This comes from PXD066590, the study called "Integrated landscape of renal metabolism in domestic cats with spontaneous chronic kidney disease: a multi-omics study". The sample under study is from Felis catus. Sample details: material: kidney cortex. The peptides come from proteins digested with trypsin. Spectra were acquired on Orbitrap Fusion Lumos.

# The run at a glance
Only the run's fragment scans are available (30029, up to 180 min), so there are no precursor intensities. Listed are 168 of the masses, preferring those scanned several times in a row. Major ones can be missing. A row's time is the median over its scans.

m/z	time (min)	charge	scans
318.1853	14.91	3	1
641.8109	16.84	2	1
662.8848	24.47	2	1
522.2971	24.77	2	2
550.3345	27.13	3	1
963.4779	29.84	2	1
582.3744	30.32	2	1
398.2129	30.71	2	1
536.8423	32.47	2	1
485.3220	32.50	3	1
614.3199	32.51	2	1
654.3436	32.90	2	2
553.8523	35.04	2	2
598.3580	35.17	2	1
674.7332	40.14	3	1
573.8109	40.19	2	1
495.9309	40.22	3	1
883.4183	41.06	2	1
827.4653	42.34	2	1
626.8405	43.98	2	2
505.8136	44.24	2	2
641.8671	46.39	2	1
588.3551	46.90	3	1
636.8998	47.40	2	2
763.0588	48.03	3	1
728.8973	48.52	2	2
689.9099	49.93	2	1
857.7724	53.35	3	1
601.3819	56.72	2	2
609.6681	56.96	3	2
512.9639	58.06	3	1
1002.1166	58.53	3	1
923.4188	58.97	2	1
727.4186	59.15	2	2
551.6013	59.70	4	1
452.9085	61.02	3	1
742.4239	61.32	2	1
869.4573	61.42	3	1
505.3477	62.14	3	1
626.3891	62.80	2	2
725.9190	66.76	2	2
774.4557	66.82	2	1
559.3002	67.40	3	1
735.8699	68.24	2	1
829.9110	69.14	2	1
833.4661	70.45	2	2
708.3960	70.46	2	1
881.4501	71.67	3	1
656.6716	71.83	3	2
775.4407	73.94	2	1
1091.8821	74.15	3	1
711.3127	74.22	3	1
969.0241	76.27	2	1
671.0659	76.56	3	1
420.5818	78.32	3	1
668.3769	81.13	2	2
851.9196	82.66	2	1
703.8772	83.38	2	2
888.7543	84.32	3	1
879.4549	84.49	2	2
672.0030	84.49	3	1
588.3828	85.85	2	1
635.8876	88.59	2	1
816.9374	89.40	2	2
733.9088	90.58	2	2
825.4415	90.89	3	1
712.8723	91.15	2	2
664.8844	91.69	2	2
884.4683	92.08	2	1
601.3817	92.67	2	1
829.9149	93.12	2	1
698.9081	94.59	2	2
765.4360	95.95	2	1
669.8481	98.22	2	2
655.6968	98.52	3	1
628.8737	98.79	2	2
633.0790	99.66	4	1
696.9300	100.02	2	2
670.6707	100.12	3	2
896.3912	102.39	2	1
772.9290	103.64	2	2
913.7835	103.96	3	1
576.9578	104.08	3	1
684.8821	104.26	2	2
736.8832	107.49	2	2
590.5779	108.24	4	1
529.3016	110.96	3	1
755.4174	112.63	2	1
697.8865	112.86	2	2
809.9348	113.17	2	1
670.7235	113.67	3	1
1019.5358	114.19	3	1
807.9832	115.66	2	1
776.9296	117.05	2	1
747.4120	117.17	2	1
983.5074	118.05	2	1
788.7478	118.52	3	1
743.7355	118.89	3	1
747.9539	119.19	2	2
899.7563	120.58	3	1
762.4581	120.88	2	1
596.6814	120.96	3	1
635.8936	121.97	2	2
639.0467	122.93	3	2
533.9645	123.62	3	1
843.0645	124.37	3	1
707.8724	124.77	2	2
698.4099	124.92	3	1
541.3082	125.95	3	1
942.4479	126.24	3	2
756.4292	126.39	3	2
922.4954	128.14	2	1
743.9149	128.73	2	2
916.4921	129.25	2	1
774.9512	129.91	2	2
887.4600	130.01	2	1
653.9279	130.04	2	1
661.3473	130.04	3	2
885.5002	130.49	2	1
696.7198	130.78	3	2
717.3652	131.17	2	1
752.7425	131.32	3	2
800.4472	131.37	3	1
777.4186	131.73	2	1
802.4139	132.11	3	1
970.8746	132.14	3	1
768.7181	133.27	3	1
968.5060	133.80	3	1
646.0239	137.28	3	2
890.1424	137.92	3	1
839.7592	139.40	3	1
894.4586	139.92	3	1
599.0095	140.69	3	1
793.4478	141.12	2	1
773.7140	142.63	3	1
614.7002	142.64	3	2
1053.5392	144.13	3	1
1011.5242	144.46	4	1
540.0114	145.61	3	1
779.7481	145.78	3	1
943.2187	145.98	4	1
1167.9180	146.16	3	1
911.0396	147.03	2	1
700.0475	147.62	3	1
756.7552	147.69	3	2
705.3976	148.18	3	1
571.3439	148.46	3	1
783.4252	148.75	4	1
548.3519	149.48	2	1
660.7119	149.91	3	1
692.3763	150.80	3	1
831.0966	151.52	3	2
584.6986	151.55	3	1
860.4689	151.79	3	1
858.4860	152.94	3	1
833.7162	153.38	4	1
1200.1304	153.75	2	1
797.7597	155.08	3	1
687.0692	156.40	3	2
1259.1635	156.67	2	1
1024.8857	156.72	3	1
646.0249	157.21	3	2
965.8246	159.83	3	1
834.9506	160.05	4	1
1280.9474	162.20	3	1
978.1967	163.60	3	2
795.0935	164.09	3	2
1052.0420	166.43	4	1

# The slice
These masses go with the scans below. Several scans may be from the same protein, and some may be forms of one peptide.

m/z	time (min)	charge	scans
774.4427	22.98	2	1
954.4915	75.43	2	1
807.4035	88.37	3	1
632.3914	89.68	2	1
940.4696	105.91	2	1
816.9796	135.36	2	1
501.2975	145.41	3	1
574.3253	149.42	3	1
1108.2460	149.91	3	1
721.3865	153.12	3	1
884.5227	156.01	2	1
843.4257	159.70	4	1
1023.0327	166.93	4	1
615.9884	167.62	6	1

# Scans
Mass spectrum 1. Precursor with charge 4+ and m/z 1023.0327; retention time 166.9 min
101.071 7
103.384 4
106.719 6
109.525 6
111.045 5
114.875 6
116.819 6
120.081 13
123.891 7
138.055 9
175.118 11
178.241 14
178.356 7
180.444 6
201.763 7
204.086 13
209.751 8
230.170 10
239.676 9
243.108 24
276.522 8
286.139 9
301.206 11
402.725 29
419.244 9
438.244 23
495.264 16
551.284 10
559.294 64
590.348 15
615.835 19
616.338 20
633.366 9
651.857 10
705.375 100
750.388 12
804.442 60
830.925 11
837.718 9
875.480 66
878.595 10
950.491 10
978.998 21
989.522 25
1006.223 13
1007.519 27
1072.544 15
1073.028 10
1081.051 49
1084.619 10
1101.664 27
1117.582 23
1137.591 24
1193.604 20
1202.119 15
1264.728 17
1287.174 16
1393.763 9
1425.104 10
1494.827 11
Fragment annotation: y1 +R = 175.118 | y3 +LM = 419.244 | y7 = 1101.664 | y8 +Y = 1264.728 | y9 +E = 1393.763 | y10 +T = 1494.827 | y14++ = 950.491 | y15++ +G = 978.998 | y16++ +G = 1007.519 | y17++ +F = 1081.051 | y18++ +I = 1137.591 | b1 +[+229.1629]-A = 301.206 | b4 +FAA = 590.348 | b5 +D = 705.375 | b6 +V = 804.442 | b7 +A = 875.480 | b8 +N = 989.522 | b9 +Q = 1117.582 | y17-NH3++ = 1072.544 | NQ internal = 243.108 | ADV internal = 286.139 | imm Q = 101.071 | imm F = 120.081 | cleaved tag = 230.170
Assignment: [+229.1629]-AFAADVANQLATDAVQIFGGSGFNTEYPVEK[+229.1629]LMR (99%)
Source protein: Medium-chain specific acyl-CoA dehydrogenase, mitochondrial (ALDH1A3, A0ABI7Y1A1)

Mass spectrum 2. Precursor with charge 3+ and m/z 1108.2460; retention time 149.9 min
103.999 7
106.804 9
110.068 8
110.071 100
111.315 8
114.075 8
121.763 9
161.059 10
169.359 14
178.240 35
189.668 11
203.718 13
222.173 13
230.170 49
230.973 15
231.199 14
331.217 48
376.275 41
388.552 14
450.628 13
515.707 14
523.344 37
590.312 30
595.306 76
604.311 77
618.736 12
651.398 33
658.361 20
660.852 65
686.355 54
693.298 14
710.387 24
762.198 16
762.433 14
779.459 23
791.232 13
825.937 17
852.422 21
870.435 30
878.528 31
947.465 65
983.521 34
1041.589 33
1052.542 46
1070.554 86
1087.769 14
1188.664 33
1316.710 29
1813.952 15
Fragment annotation: y1 +K[+229.1629] = 376.275 | y2 +F = 523.344 | y3 +Q = 651.398 | y4 +Q = 779.459 | y5 +V = 878.528 | y6 +Y = 1041.589 | y7 +F = 1188.664 | y8 +Q = 1316.710 | b1 +[+229.1629]-T = 331.217 | b4 +PEE = 686.355 | b6 +PS = 870.435 | b7 +L = 983.521 | b8 +S = 1070.554 | b9++ +H = 604.311 | b10++ +I = 660.852 | b11++ +V = 710.387 | b15++ = 947.465 | y4-NH3 = 762.433 | b6-H2O = 852.422 | b8-H2O = 1052.542 | b9-H2O++ = 595.306 | a4 = 658.361 | imm H = 110.071 | cleaved tag = 230.170
Assignment: [+229.1629]-TPEEPSLSHIVTEEDIQFYVQQFK[+229.1629] (99%)
Source protein: AB hydrolase-1 domain-containing protein (EPHX2, A0ABI7ZL20)

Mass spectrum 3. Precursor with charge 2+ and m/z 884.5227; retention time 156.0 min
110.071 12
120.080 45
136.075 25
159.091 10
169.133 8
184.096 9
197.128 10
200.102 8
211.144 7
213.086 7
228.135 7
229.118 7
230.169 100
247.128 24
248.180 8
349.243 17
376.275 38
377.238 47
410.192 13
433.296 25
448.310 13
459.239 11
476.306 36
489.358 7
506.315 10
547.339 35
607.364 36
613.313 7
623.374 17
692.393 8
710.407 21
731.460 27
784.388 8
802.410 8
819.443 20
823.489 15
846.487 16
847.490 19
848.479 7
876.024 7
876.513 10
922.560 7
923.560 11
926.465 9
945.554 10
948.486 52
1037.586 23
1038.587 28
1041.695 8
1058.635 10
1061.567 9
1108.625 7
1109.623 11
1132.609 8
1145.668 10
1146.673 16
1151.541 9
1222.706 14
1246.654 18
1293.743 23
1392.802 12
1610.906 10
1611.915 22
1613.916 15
Fragment annotation: y1 +K[+229.1629] = 376.275 | y2 +G = 433.296 | y3 +N = 547.339 | y5 +AI = 731.460 | y6 +D = 846.487 | y7 +V = 945.554 | y8 +L = 1058.635 | y9 +S = 1145.668 | b1 +[+229.1629]-F = 377.238 | b2 +V = 476.306 | b3 +F = 623.374 | b4 +S = 710.407 | b5 +L = 823.489 | b6 +V = 922.560 | b7 +D = 1037.586 | b8 +A = 1108.625 | b4-H2O = 692.393 | a1 = 349.243 | a2 = 448.310 | imm F = 120.080 | cleaved tag = 230.169 | b7 M+1 = 1038.587
Assignment: [+229.1629]-FVFSLVDAINGK[+229.1629] (99%)
Source protein: Malate dehydrogenase, mitochondrial (MDH2, K0J107)

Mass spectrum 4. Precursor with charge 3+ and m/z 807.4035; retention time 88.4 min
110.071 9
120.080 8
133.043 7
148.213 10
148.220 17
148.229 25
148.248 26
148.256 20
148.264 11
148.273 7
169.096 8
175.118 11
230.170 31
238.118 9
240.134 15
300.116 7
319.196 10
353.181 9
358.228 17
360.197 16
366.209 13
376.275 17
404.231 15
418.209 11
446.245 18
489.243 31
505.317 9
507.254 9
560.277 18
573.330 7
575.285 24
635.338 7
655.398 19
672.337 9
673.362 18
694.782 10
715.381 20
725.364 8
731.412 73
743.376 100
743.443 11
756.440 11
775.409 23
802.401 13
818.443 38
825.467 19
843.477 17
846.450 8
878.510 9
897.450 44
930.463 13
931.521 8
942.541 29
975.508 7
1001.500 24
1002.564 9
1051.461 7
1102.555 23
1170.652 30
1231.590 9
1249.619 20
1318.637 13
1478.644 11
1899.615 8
Fragment annotation: y1 +R = 175.118 | y3 +GQ = 360.197 | y4 +E = 489.243 | y5 +A = 560.277 | y6 +L = 673.362 | y7 +E = 802.401 | y8 +Q = 930.463 | y9 +A = 1001.500 | y11 +ET = 1231.590 | y13 +C[+57.0215]S = 1478.644 | b1 +[+229.1629]-Q = 358.228 | b4 +PTV = 655.398 | b5 +T = 756.440 | b6 +S = 843.477 | b7 +V = 942.541 | b8 +C[+57.0215] = 1102.555 | b10 +SE = 1318.637 | b6-H2O = 825.467 | imm C(cam) = 133.043 | cleaved tag = 230.170
Assignment: [+229.1629]-QPTVTSVC[+57.0215]SETAQELAEGQR (99%)
Source protein: PDZ and LIM domain 5 (PDLIM5, A0ABI7XXG6)

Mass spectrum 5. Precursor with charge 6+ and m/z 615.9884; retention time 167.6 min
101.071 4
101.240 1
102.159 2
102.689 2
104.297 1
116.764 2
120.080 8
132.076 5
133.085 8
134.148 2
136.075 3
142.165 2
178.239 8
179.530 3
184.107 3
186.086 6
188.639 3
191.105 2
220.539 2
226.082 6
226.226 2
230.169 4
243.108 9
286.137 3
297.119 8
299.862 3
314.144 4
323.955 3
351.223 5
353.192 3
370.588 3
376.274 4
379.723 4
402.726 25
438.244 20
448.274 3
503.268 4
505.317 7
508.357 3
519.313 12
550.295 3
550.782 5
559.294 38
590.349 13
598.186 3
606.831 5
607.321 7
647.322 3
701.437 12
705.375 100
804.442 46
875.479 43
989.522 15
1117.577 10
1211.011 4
Fragment annotation: y1 +K[+229.1629] = 376.274 | y1++ = 188.639 | y2 +E = 505.317 | y4 +PV = 701.437 | y4++ = 351.223 | b2 +[+229.1629]-AF = 448.274 | b3 +A = 519.313 | b4 +A = 590.349 | b5 +D = 705.375 | b6 +V = 804.442 | b7 +A = 875.479 | b8 +N = 989.522 | b9 +Q = 1117.577 | AN internal = 186.086 | NQ internal = 243.108 | ADV internal = 286.137 | ANQ internal = 314.144 | imm Q = 101.071 | imm F = 120.080 | imm Y = 136.075 | cleaved tag = 230.169
Assignment: [+229.1629]-AFAADVANQLATDAVQIFGGSGFNTEYPVEK[+229.1629] isolated at M+2 (90%)
Source protein: Medium-chain specific acyl-CoA dehydrogenase, mitochondrial (ALDH1A3, A0ABI7Y1A1)

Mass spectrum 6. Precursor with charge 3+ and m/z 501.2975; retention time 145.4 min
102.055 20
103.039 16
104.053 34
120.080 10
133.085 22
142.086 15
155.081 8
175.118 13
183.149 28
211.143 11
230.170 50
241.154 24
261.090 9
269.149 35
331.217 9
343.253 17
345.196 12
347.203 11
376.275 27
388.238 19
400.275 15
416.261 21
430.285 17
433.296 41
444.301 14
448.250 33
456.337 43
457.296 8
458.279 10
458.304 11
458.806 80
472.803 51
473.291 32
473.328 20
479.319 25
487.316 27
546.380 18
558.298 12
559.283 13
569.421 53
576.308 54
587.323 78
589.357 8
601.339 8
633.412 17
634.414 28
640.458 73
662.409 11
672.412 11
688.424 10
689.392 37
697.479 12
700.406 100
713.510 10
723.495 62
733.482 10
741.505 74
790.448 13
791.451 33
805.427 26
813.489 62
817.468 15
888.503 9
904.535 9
Fragment annotation: y1 +R = 175.118 | y3 +AT = 347.203 | y4 +T = 448.250 | y5 +Q = 576.308 | y6 +I = 689.392 | b1 +[+229.1629]-D = 345.196 | b2 +L = 458.279 | b3 +E = 587.323 | b4 +L = 700.406 | b5 +L = 813.489 | y5-H2O = 558.298 | y5-NH3 = 559.283 | a2 = 430.285 | a4 = 672.412 | imm E = 102.055 | cleaved tag = 230.170
Assignment: [+229.1629]-DLELLIQTATR (99%)
Source protein: Nucleobindin-1 (NUCB1, A0ABI8A8E5)

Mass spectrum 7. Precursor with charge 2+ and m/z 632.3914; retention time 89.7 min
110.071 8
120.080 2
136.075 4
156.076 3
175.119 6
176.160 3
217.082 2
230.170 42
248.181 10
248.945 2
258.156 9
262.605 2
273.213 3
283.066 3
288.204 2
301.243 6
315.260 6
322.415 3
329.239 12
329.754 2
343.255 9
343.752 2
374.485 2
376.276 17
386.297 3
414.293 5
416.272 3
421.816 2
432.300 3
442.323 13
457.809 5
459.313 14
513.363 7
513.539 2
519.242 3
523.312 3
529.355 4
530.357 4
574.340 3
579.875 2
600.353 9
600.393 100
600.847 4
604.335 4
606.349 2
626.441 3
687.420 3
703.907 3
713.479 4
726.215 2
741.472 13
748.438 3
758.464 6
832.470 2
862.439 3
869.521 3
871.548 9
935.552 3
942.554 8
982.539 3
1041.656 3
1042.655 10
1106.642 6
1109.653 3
Fragment annotation: y1 +K[+229.1629] = 376.276 | y2 +M[+15.9949] = 523.312 | y6 = 935.552 | b1 +[+229.1629]-V = 329.239 | b2 +L = 442.323 | b3 +A = 513.363 | b4 +L = 626.441 | b5 +D = 741.472 | y2-CH4SO = 459.313 | y3-CH4SO = 574.340 | y4-CH4SO = 687.420 | y5-CH4SO = 758.464 | y6-CH4SO = 871.548 | a1 = 301.243 | a5 = 713.479 | precursor-CH4SO++ = 600.393 | cleaved tag = 230.170
Assignment: [+229.1629]-VLALDM[+15.9949]K[+229.1629] (99%)
Source protein: AB hydrolase-1 domain-containing protein (EPHX2, A0ABI7ZL20)

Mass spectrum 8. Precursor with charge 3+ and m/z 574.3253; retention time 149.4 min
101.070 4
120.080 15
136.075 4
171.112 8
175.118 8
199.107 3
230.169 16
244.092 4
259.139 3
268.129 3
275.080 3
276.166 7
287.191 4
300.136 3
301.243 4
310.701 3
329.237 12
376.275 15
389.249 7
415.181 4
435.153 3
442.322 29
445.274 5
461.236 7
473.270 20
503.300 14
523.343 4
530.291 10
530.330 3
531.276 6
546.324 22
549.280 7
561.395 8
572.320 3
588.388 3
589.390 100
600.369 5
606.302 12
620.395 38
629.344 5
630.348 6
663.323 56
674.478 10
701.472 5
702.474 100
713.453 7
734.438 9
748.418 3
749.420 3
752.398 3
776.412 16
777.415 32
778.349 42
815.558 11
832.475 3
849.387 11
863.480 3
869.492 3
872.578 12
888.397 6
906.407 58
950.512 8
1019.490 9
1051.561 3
Fragment annotation: y1 +R = 175.118 | y2 +T = 276.166 | y3 +I = 389.249 | y4 +C[+57.0215] = 549.280 | y5 +G = 606.302 | y6 +G = 663.323 | y7 +D = 778.349 | y8 +A = 849.387 | y9 +G = 906.407 | y10 +L = 1019.490 | b1 +[+229.1629]-V = 329.237 | b2 +L = 442.322 | b3 +F = 589.390 | b4 +L = 702.474 | b5 +L = 815.558 | b6 +G = 872.578 | y2-NH3 = 259.139 | y9-H2O = 888.397 | a1 = 301.243 | a3 = 561.395 | a4 = 674.478 | LG internal = 171.112 | GAD internal = 244.092 | GGC[+57.0215] internal = 275.080 | imm F = 120.080 | cleaved tag = 230.169
Assignment: [+229.1629]-VLFLLGADGGC[+57.0215]ITR (99%)
Source protein: NADH-ubiquinone oxidoreductase 75 kDa subunit, mitochondrial (NDUFS1, A0ABI7ZB33)

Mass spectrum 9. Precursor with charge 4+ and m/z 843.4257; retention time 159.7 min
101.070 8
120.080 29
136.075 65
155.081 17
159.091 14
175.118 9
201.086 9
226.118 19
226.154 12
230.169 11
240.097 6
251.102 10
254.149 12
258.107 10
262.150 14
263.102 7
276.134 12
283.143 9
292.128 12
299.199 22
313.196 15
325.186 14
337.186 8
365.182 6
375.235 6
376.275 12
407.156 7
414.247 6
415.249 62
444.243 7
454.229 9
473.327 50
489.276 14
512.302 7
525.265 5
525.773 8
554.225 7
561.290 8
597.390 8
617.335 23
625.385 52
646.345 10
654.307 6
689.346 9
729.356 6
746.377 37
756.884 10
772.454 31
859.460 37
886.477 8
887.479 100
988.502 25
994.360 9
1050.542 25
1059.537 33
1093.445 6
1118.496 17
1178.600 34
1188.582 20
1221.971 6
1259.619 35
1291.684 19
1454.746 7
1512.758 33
Fragment annotation: y1 +R = 175.118 | y2 +S = 262.150 | y3 +L = 375.235 | y4 +N = 489.276 | y5 +Q = 617.335 | y6 +E = 746.377 | y7 +L = 859.460 | y8 +E = 988.502 | y9 +A = 1059.537 | y10 +E = 1188.582 | y11 +A = 1259.619 | y14 +PGV = 1512.758 | y14++ = 756.884 | b2 +[+229.1629]-AN = 415.249 | b3 +P = 512.302 | b4 +I = 625.385 | b5 +F = 772.454 | b6 +D = 887.479 | b7 +Y = 1050.542 | b8 +Q = 1178.600 | b9 +L = 1291.684 | b10 +Y = 1454.746 | y6-NH3 = 729.356 | y6-NH3++ = 365.182 | a4 = 597.390 | PG internal = 155.081 | AE internal = 201.086 | QE-H2O internal = 240.097 | PGV internal = 254.149 | QE internal = 258.107 | FD internal = 263.102 | FQ internal = 276.134 | YQ internal = 292.128 | NPI internal = 325.186 | DYQ internal = 407.156 | PGVAE internal = 454.229 | PGVAEA internal = 525.265 | FDYQ internal = 554.225 | imm Q = 101.070 | imm F = 120.080 | imm Y = 136.075 | cleaved tag = 230.169
Assignment: [+229.1629]-ANPIFDYQLYFQEPGVAEAELEQNLSR (99%)
Source protein: AB hydrolase-1 domain-containing protein (EPHX2, A0ABI7ZL20)

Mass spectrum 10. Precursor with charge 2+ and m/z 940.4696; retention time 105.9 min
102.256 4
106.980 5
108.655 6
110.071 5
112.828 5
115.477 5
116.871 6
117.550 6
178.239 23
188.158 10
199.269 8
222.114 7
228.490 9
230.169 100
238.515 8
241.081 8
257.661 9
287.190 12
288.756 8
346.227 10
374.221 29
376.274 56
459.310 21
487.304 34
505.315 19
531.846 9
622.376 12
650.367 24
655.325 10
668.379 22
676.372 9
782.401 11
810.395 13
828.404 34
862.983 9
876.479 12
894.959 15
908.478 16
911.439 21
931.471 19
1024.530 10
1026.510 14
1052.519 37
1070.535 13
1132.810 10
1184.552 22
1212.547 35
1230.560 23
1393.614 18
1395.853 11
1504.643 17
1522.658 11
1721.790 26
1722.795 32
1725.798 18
Fragment annotation: y1 +K[+229.1629] = 376.274 | y2 +E = 505.315 | y3 +Y = 668.379 | y4 +C[+57.0215] = 828.404 | y6 +EL = 1070.535 | y7 +C[+57.0215] = 1230.560 | y8 +Y = 1393.614 | b1 +[+229.1629]-G = 287.190 | b2 +S = 374.221 | b3 +L = 487.304 | b4 +Y = 650.367 | b5 +C[+57.0215] = 810.395 | b7 +EL = 1052.519 | b8 +C[+57.0215] = 1212.547 | b10 +YE = 1504.643 | a2 = 346.227 | a3 = 459.310 | a4 = 622.376 | a5 = 782.401 | a7 = 1024.530 | a8 = 1184.552 | cleaved tag = 230.169
Assignment: [+229.1629]-GSLYC[+57.0215]ELC[+57.0215]YEK[+229.1629] (99%)
Source protein: PDZ and LIM domain 5 (PDLIM5, A0ABI7XXG6)

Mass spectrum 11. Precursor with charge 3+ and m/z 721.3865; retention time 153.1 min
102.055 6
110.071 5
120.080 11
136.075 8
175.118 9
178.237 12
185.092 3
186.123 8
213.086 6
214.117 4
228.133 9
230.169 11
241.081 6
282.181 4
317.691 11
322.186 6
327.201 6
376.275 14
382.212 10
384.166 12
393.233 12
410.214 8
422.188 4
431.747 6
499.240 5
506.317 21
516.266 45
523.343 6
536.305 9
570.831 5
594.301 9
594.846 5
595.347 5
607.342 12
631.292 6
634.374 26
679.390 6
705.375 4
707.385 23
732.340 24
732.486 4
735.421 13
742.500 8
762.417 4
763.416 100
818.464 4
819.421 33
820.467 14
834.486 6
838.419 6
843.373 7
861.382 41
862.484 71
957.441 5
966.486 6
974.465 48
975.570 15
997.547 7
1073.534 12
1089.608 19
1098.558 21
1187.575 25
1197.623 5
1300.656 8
Fragment annotation: y1 +R = 175.118 | y2 +F = 322.186 | y4 +GH = 516.266 | y5 +D = 631.292 | y6 +T = 732.340 | y7 +E = 861.382 | y8 +L = 974.465 | y9 +V = 1073.534 | y10 +N = 1187.575 | y11 +I = 1300.656 | b1 +[+229.1629]-Y = 393.233 | b2 +L = 506.317 | b3 +Q = 634.374 | b4 +E = 763.416 | b5 +V = 862.484 | b6 +I = 975.570 | b7 +N = 1089.608 | y4-NH3 = 499.240 | y7-H2O = 843.373 | y7-H2O++ = 422.188 | y8-NH3 = 957.441 | a4 = 735.421 | a5 = 834.486 | NV-CO internal = 186.123 | NV internal = 214.117 | IN internal = 228.133 | VIN internal = 327.201 | imm E = 102.055 | imm H = 110.071 | imm F = 120.080 | imm Y = 136.075 | cleaved tag = 230.169
Assignment: [+229.1629]-YLQEVINVLETDGHFR (99%)
Source protein: Nucleobindin-1 (NUCB1, A0ABI8A8E5)

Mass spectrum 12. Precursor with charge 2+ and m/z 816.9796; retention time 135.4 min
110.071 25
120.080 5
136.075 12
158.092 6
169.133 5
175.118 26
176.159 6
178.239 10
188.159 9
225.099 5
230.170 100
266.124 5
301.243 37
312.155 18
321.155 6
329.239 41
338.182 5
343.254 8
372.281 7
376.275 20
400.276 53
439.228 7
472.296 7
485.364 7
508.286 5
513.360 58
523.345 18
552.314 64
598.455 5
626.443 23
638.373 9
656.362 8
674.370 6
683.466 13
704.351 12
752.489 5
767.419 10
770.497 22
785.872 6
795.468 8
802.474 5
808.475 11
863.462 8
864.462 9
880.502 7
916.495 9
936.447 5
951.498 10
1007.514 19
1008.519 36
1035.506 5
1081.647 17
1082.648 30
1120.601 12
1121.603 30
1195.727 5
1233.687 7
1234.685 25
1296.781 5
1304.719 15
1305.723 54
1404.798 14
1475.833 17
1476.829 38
Fragment annotation: y1 +R = 175.118 | y2 +Y = 338.182 | y3 +T = 439.228 | y4 +L = 552.314 | y7 +PVD = 863.462 | y9 +GS = 1007.514 | y10 +I = 1120.601 | y11 +L = 1233.687 | y12 +A = 1304.719 | b1 +[+229.1629]-V = 329.239 | b2 +A = 400.276 | b3 +L = 513.360 | b4 +I = 626.443 | b5 +G = 683.466 | b6 +S = 770.497 | b9 +PVD = 1081.647 | y1-NH3 = 158.092 | y2-NH3 = 321.155 | b6-H2O = 752.489 | a1 = 301.243 | a2 = 372.281 | a3 = 485.364 | PVD internal = 312.155 | imm Y = 136.075 | cleaved tag = 230.170 | y7 M+1 = 864.462
Assignment: [+229.1629]-VALIGSPVDLTYR (99%)
Source protein: NADH-ubiquinone oxidoreductase 75 kDa subunit, mitochondrial (NDUFS1, A0ABI7ZB33)

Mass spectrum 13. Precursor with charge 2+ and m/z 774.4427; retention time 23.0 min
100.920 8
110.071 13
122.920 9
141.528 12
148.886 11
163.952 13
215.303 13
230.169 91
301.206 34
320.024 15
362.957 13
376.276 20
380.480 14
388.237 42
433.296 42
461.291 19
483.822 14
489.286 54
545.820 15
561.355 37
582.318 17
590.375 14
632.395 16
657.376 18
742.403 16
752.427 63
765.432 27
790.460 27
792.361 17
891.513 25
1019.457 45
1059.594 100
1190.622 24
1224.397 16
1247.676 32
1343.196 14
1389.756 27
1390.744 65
Fragment annotation: y1 +K[+229.1629] = 376.276 | y2 +G = 433.296 | y3 +Q = 561.355 | y4 +A = 632.395 | y6 +GT = 790.460 | y7 +T = 891.513 | y9 +PA = 1059.594 | y11 +ST = 1247.676 | b1 +[+229.1629]-A = 301.206 | b2 +S = 388.237 | b3 +T = 489.286 | b5 +PA = 657.376 | a3 = 461.291 | precursor-H2O++ = 765.432 | cleaved tag = 230.169
Assignment: [+229.1629]-ASTPATGTAQGK[+229.1629] (99%)
Source protein: Ribosome receptor lysine/proline rich domain-containing protein (RRBP1, A0ABI7VW46)

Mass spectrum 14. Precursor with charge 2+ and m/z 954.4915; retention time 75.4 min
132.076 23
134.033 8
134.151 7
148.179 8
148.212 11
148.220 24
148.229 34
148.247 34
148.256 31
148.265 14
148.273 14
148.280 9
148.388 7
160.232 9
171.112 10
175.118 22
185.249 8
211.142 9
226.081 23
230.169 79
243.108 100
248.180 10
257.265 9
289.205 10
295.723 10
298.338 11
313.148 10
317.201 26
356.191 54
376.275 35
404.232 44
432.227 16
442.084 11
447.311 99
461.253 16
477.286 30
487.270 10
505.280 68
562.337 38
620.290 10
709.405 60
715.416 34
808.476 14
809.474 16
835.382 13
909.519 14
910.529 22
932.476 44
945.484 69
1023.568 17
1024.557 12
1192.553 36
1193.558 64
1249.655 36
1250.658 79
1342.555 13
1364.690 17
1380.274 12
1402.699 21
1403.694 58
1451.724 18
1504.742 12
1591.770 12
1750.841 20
Fragment annotation: y1 +R = 175.118 | y11 = 1192.553 | y13 +PL = 1402.699 | b1 +[+229.1629]-S = 317.201 | b2 +S = 404.232 | b3 +T = 505.280 | b5 +PL = 715.416 | b3-H2O = 487.270 | a1 = 289.205 | a3 = 477.286 | cleaved tag = 230.169 | y11 M+1 = 1193.558 | y13 M+1 = 1403.694
Assignment: [+229.1629]-SSTPLPTISSSAENMR isolated at M+1 (85%) or other (15%)
Source protein: Thymopoietin (TMPO, A0ABI7Z763)

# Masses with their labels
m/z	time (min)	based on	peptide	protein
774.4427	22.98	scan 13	[+229.1629]-ASTPATGTAQGK[+229.1629]	RRBP1
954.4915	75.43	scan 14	[+229.1629]-SSTPLPTISSSAENMR isolated at M+1	TMPO
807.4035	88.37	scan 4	[+229.1629]-QPTVTSVC[+57.0215]SETAQELAEGQR	PDLIM5
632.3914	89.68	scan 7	[+229.1629]-VLALDM[+15.9949]K[+229.1629]	EPHX2
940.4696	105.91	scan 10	[+229.1629]-GSLYC[+57.0215]ELC[+57.0215]YEK[+229.1629]	PDLIM5
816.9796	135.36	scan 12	[+229.1629]-VALIGSPVDLTYR	NDUFS1
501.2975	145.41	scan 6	[+229.1629]-DLELLIQTATR	NUCB1
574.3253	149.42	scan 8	[+229.1629]-VLFLLGADGGC[+57.0215]ITR	NDUFS1
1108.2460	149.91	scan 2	[+229.1629]-TPEEPSLSHIVTEEDIQFYVQQFK[+229.1629]	EPHX2
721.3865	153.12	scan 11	[+229.1629]-YLQEVINVLETDGHFR	NUCB1
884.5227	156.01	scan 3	[+229.1629]-FVFSLVDAINGK[+229.1629]	MDH2
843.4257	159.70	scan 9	[+229.1629]-ANPIFDYQLYFQEPGVAEAELEQNLSR	EPHX2
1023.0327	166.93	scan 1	[+229.1629]-AFAADVANQLATDAVQIFGGSGFNTEYPVEK[+229.1629]LMR	ALDH1A3
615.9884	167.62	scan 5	[+229.1629]-AFAADVANQLATDAVQIFGGSGFNTEYPVEK[+229.1629] isolated at M+2	ALDH1A3

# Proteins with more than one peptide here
- Scans 1 and 5: 2 peptides of Medium-chain specific acyl-CoA dehydrogenase, mitochondrial (ALDH1A3, A0ABI7Y1A1). These scans cover residues 419-452 of its 481 residues.
- Scans 2, 7 and 9: 3 peptides of AB hydrolase-1 domain-containing protein (EPHX2, A0ABI7ZL20). These scans cover residues 287-293, 376-402 and 431-454 of its 554 residues.
- Scans 4 and 10: 2 peptides of PDZ and LIM domain 5 (PDLIM5, A0ABI7XXG6). These scans cover residues 206-225 and 469-479 of its 634 residues.
- Scans 6 and 11: 2 peptides of Nucleobindin-1 (NUCB1, A0ABI8A8E5). These scans cover residues 58-73 and 157-167 of its 464 residues.
- Scans 8 and 12: 2 peptides of NADH-ubiquinone oxidoreductase 75 kDa subunit, mitochondrial (NDUFS1, A0ABI7ZB33). These scans cover residues 393-405 and 508-521 of its 691 residues.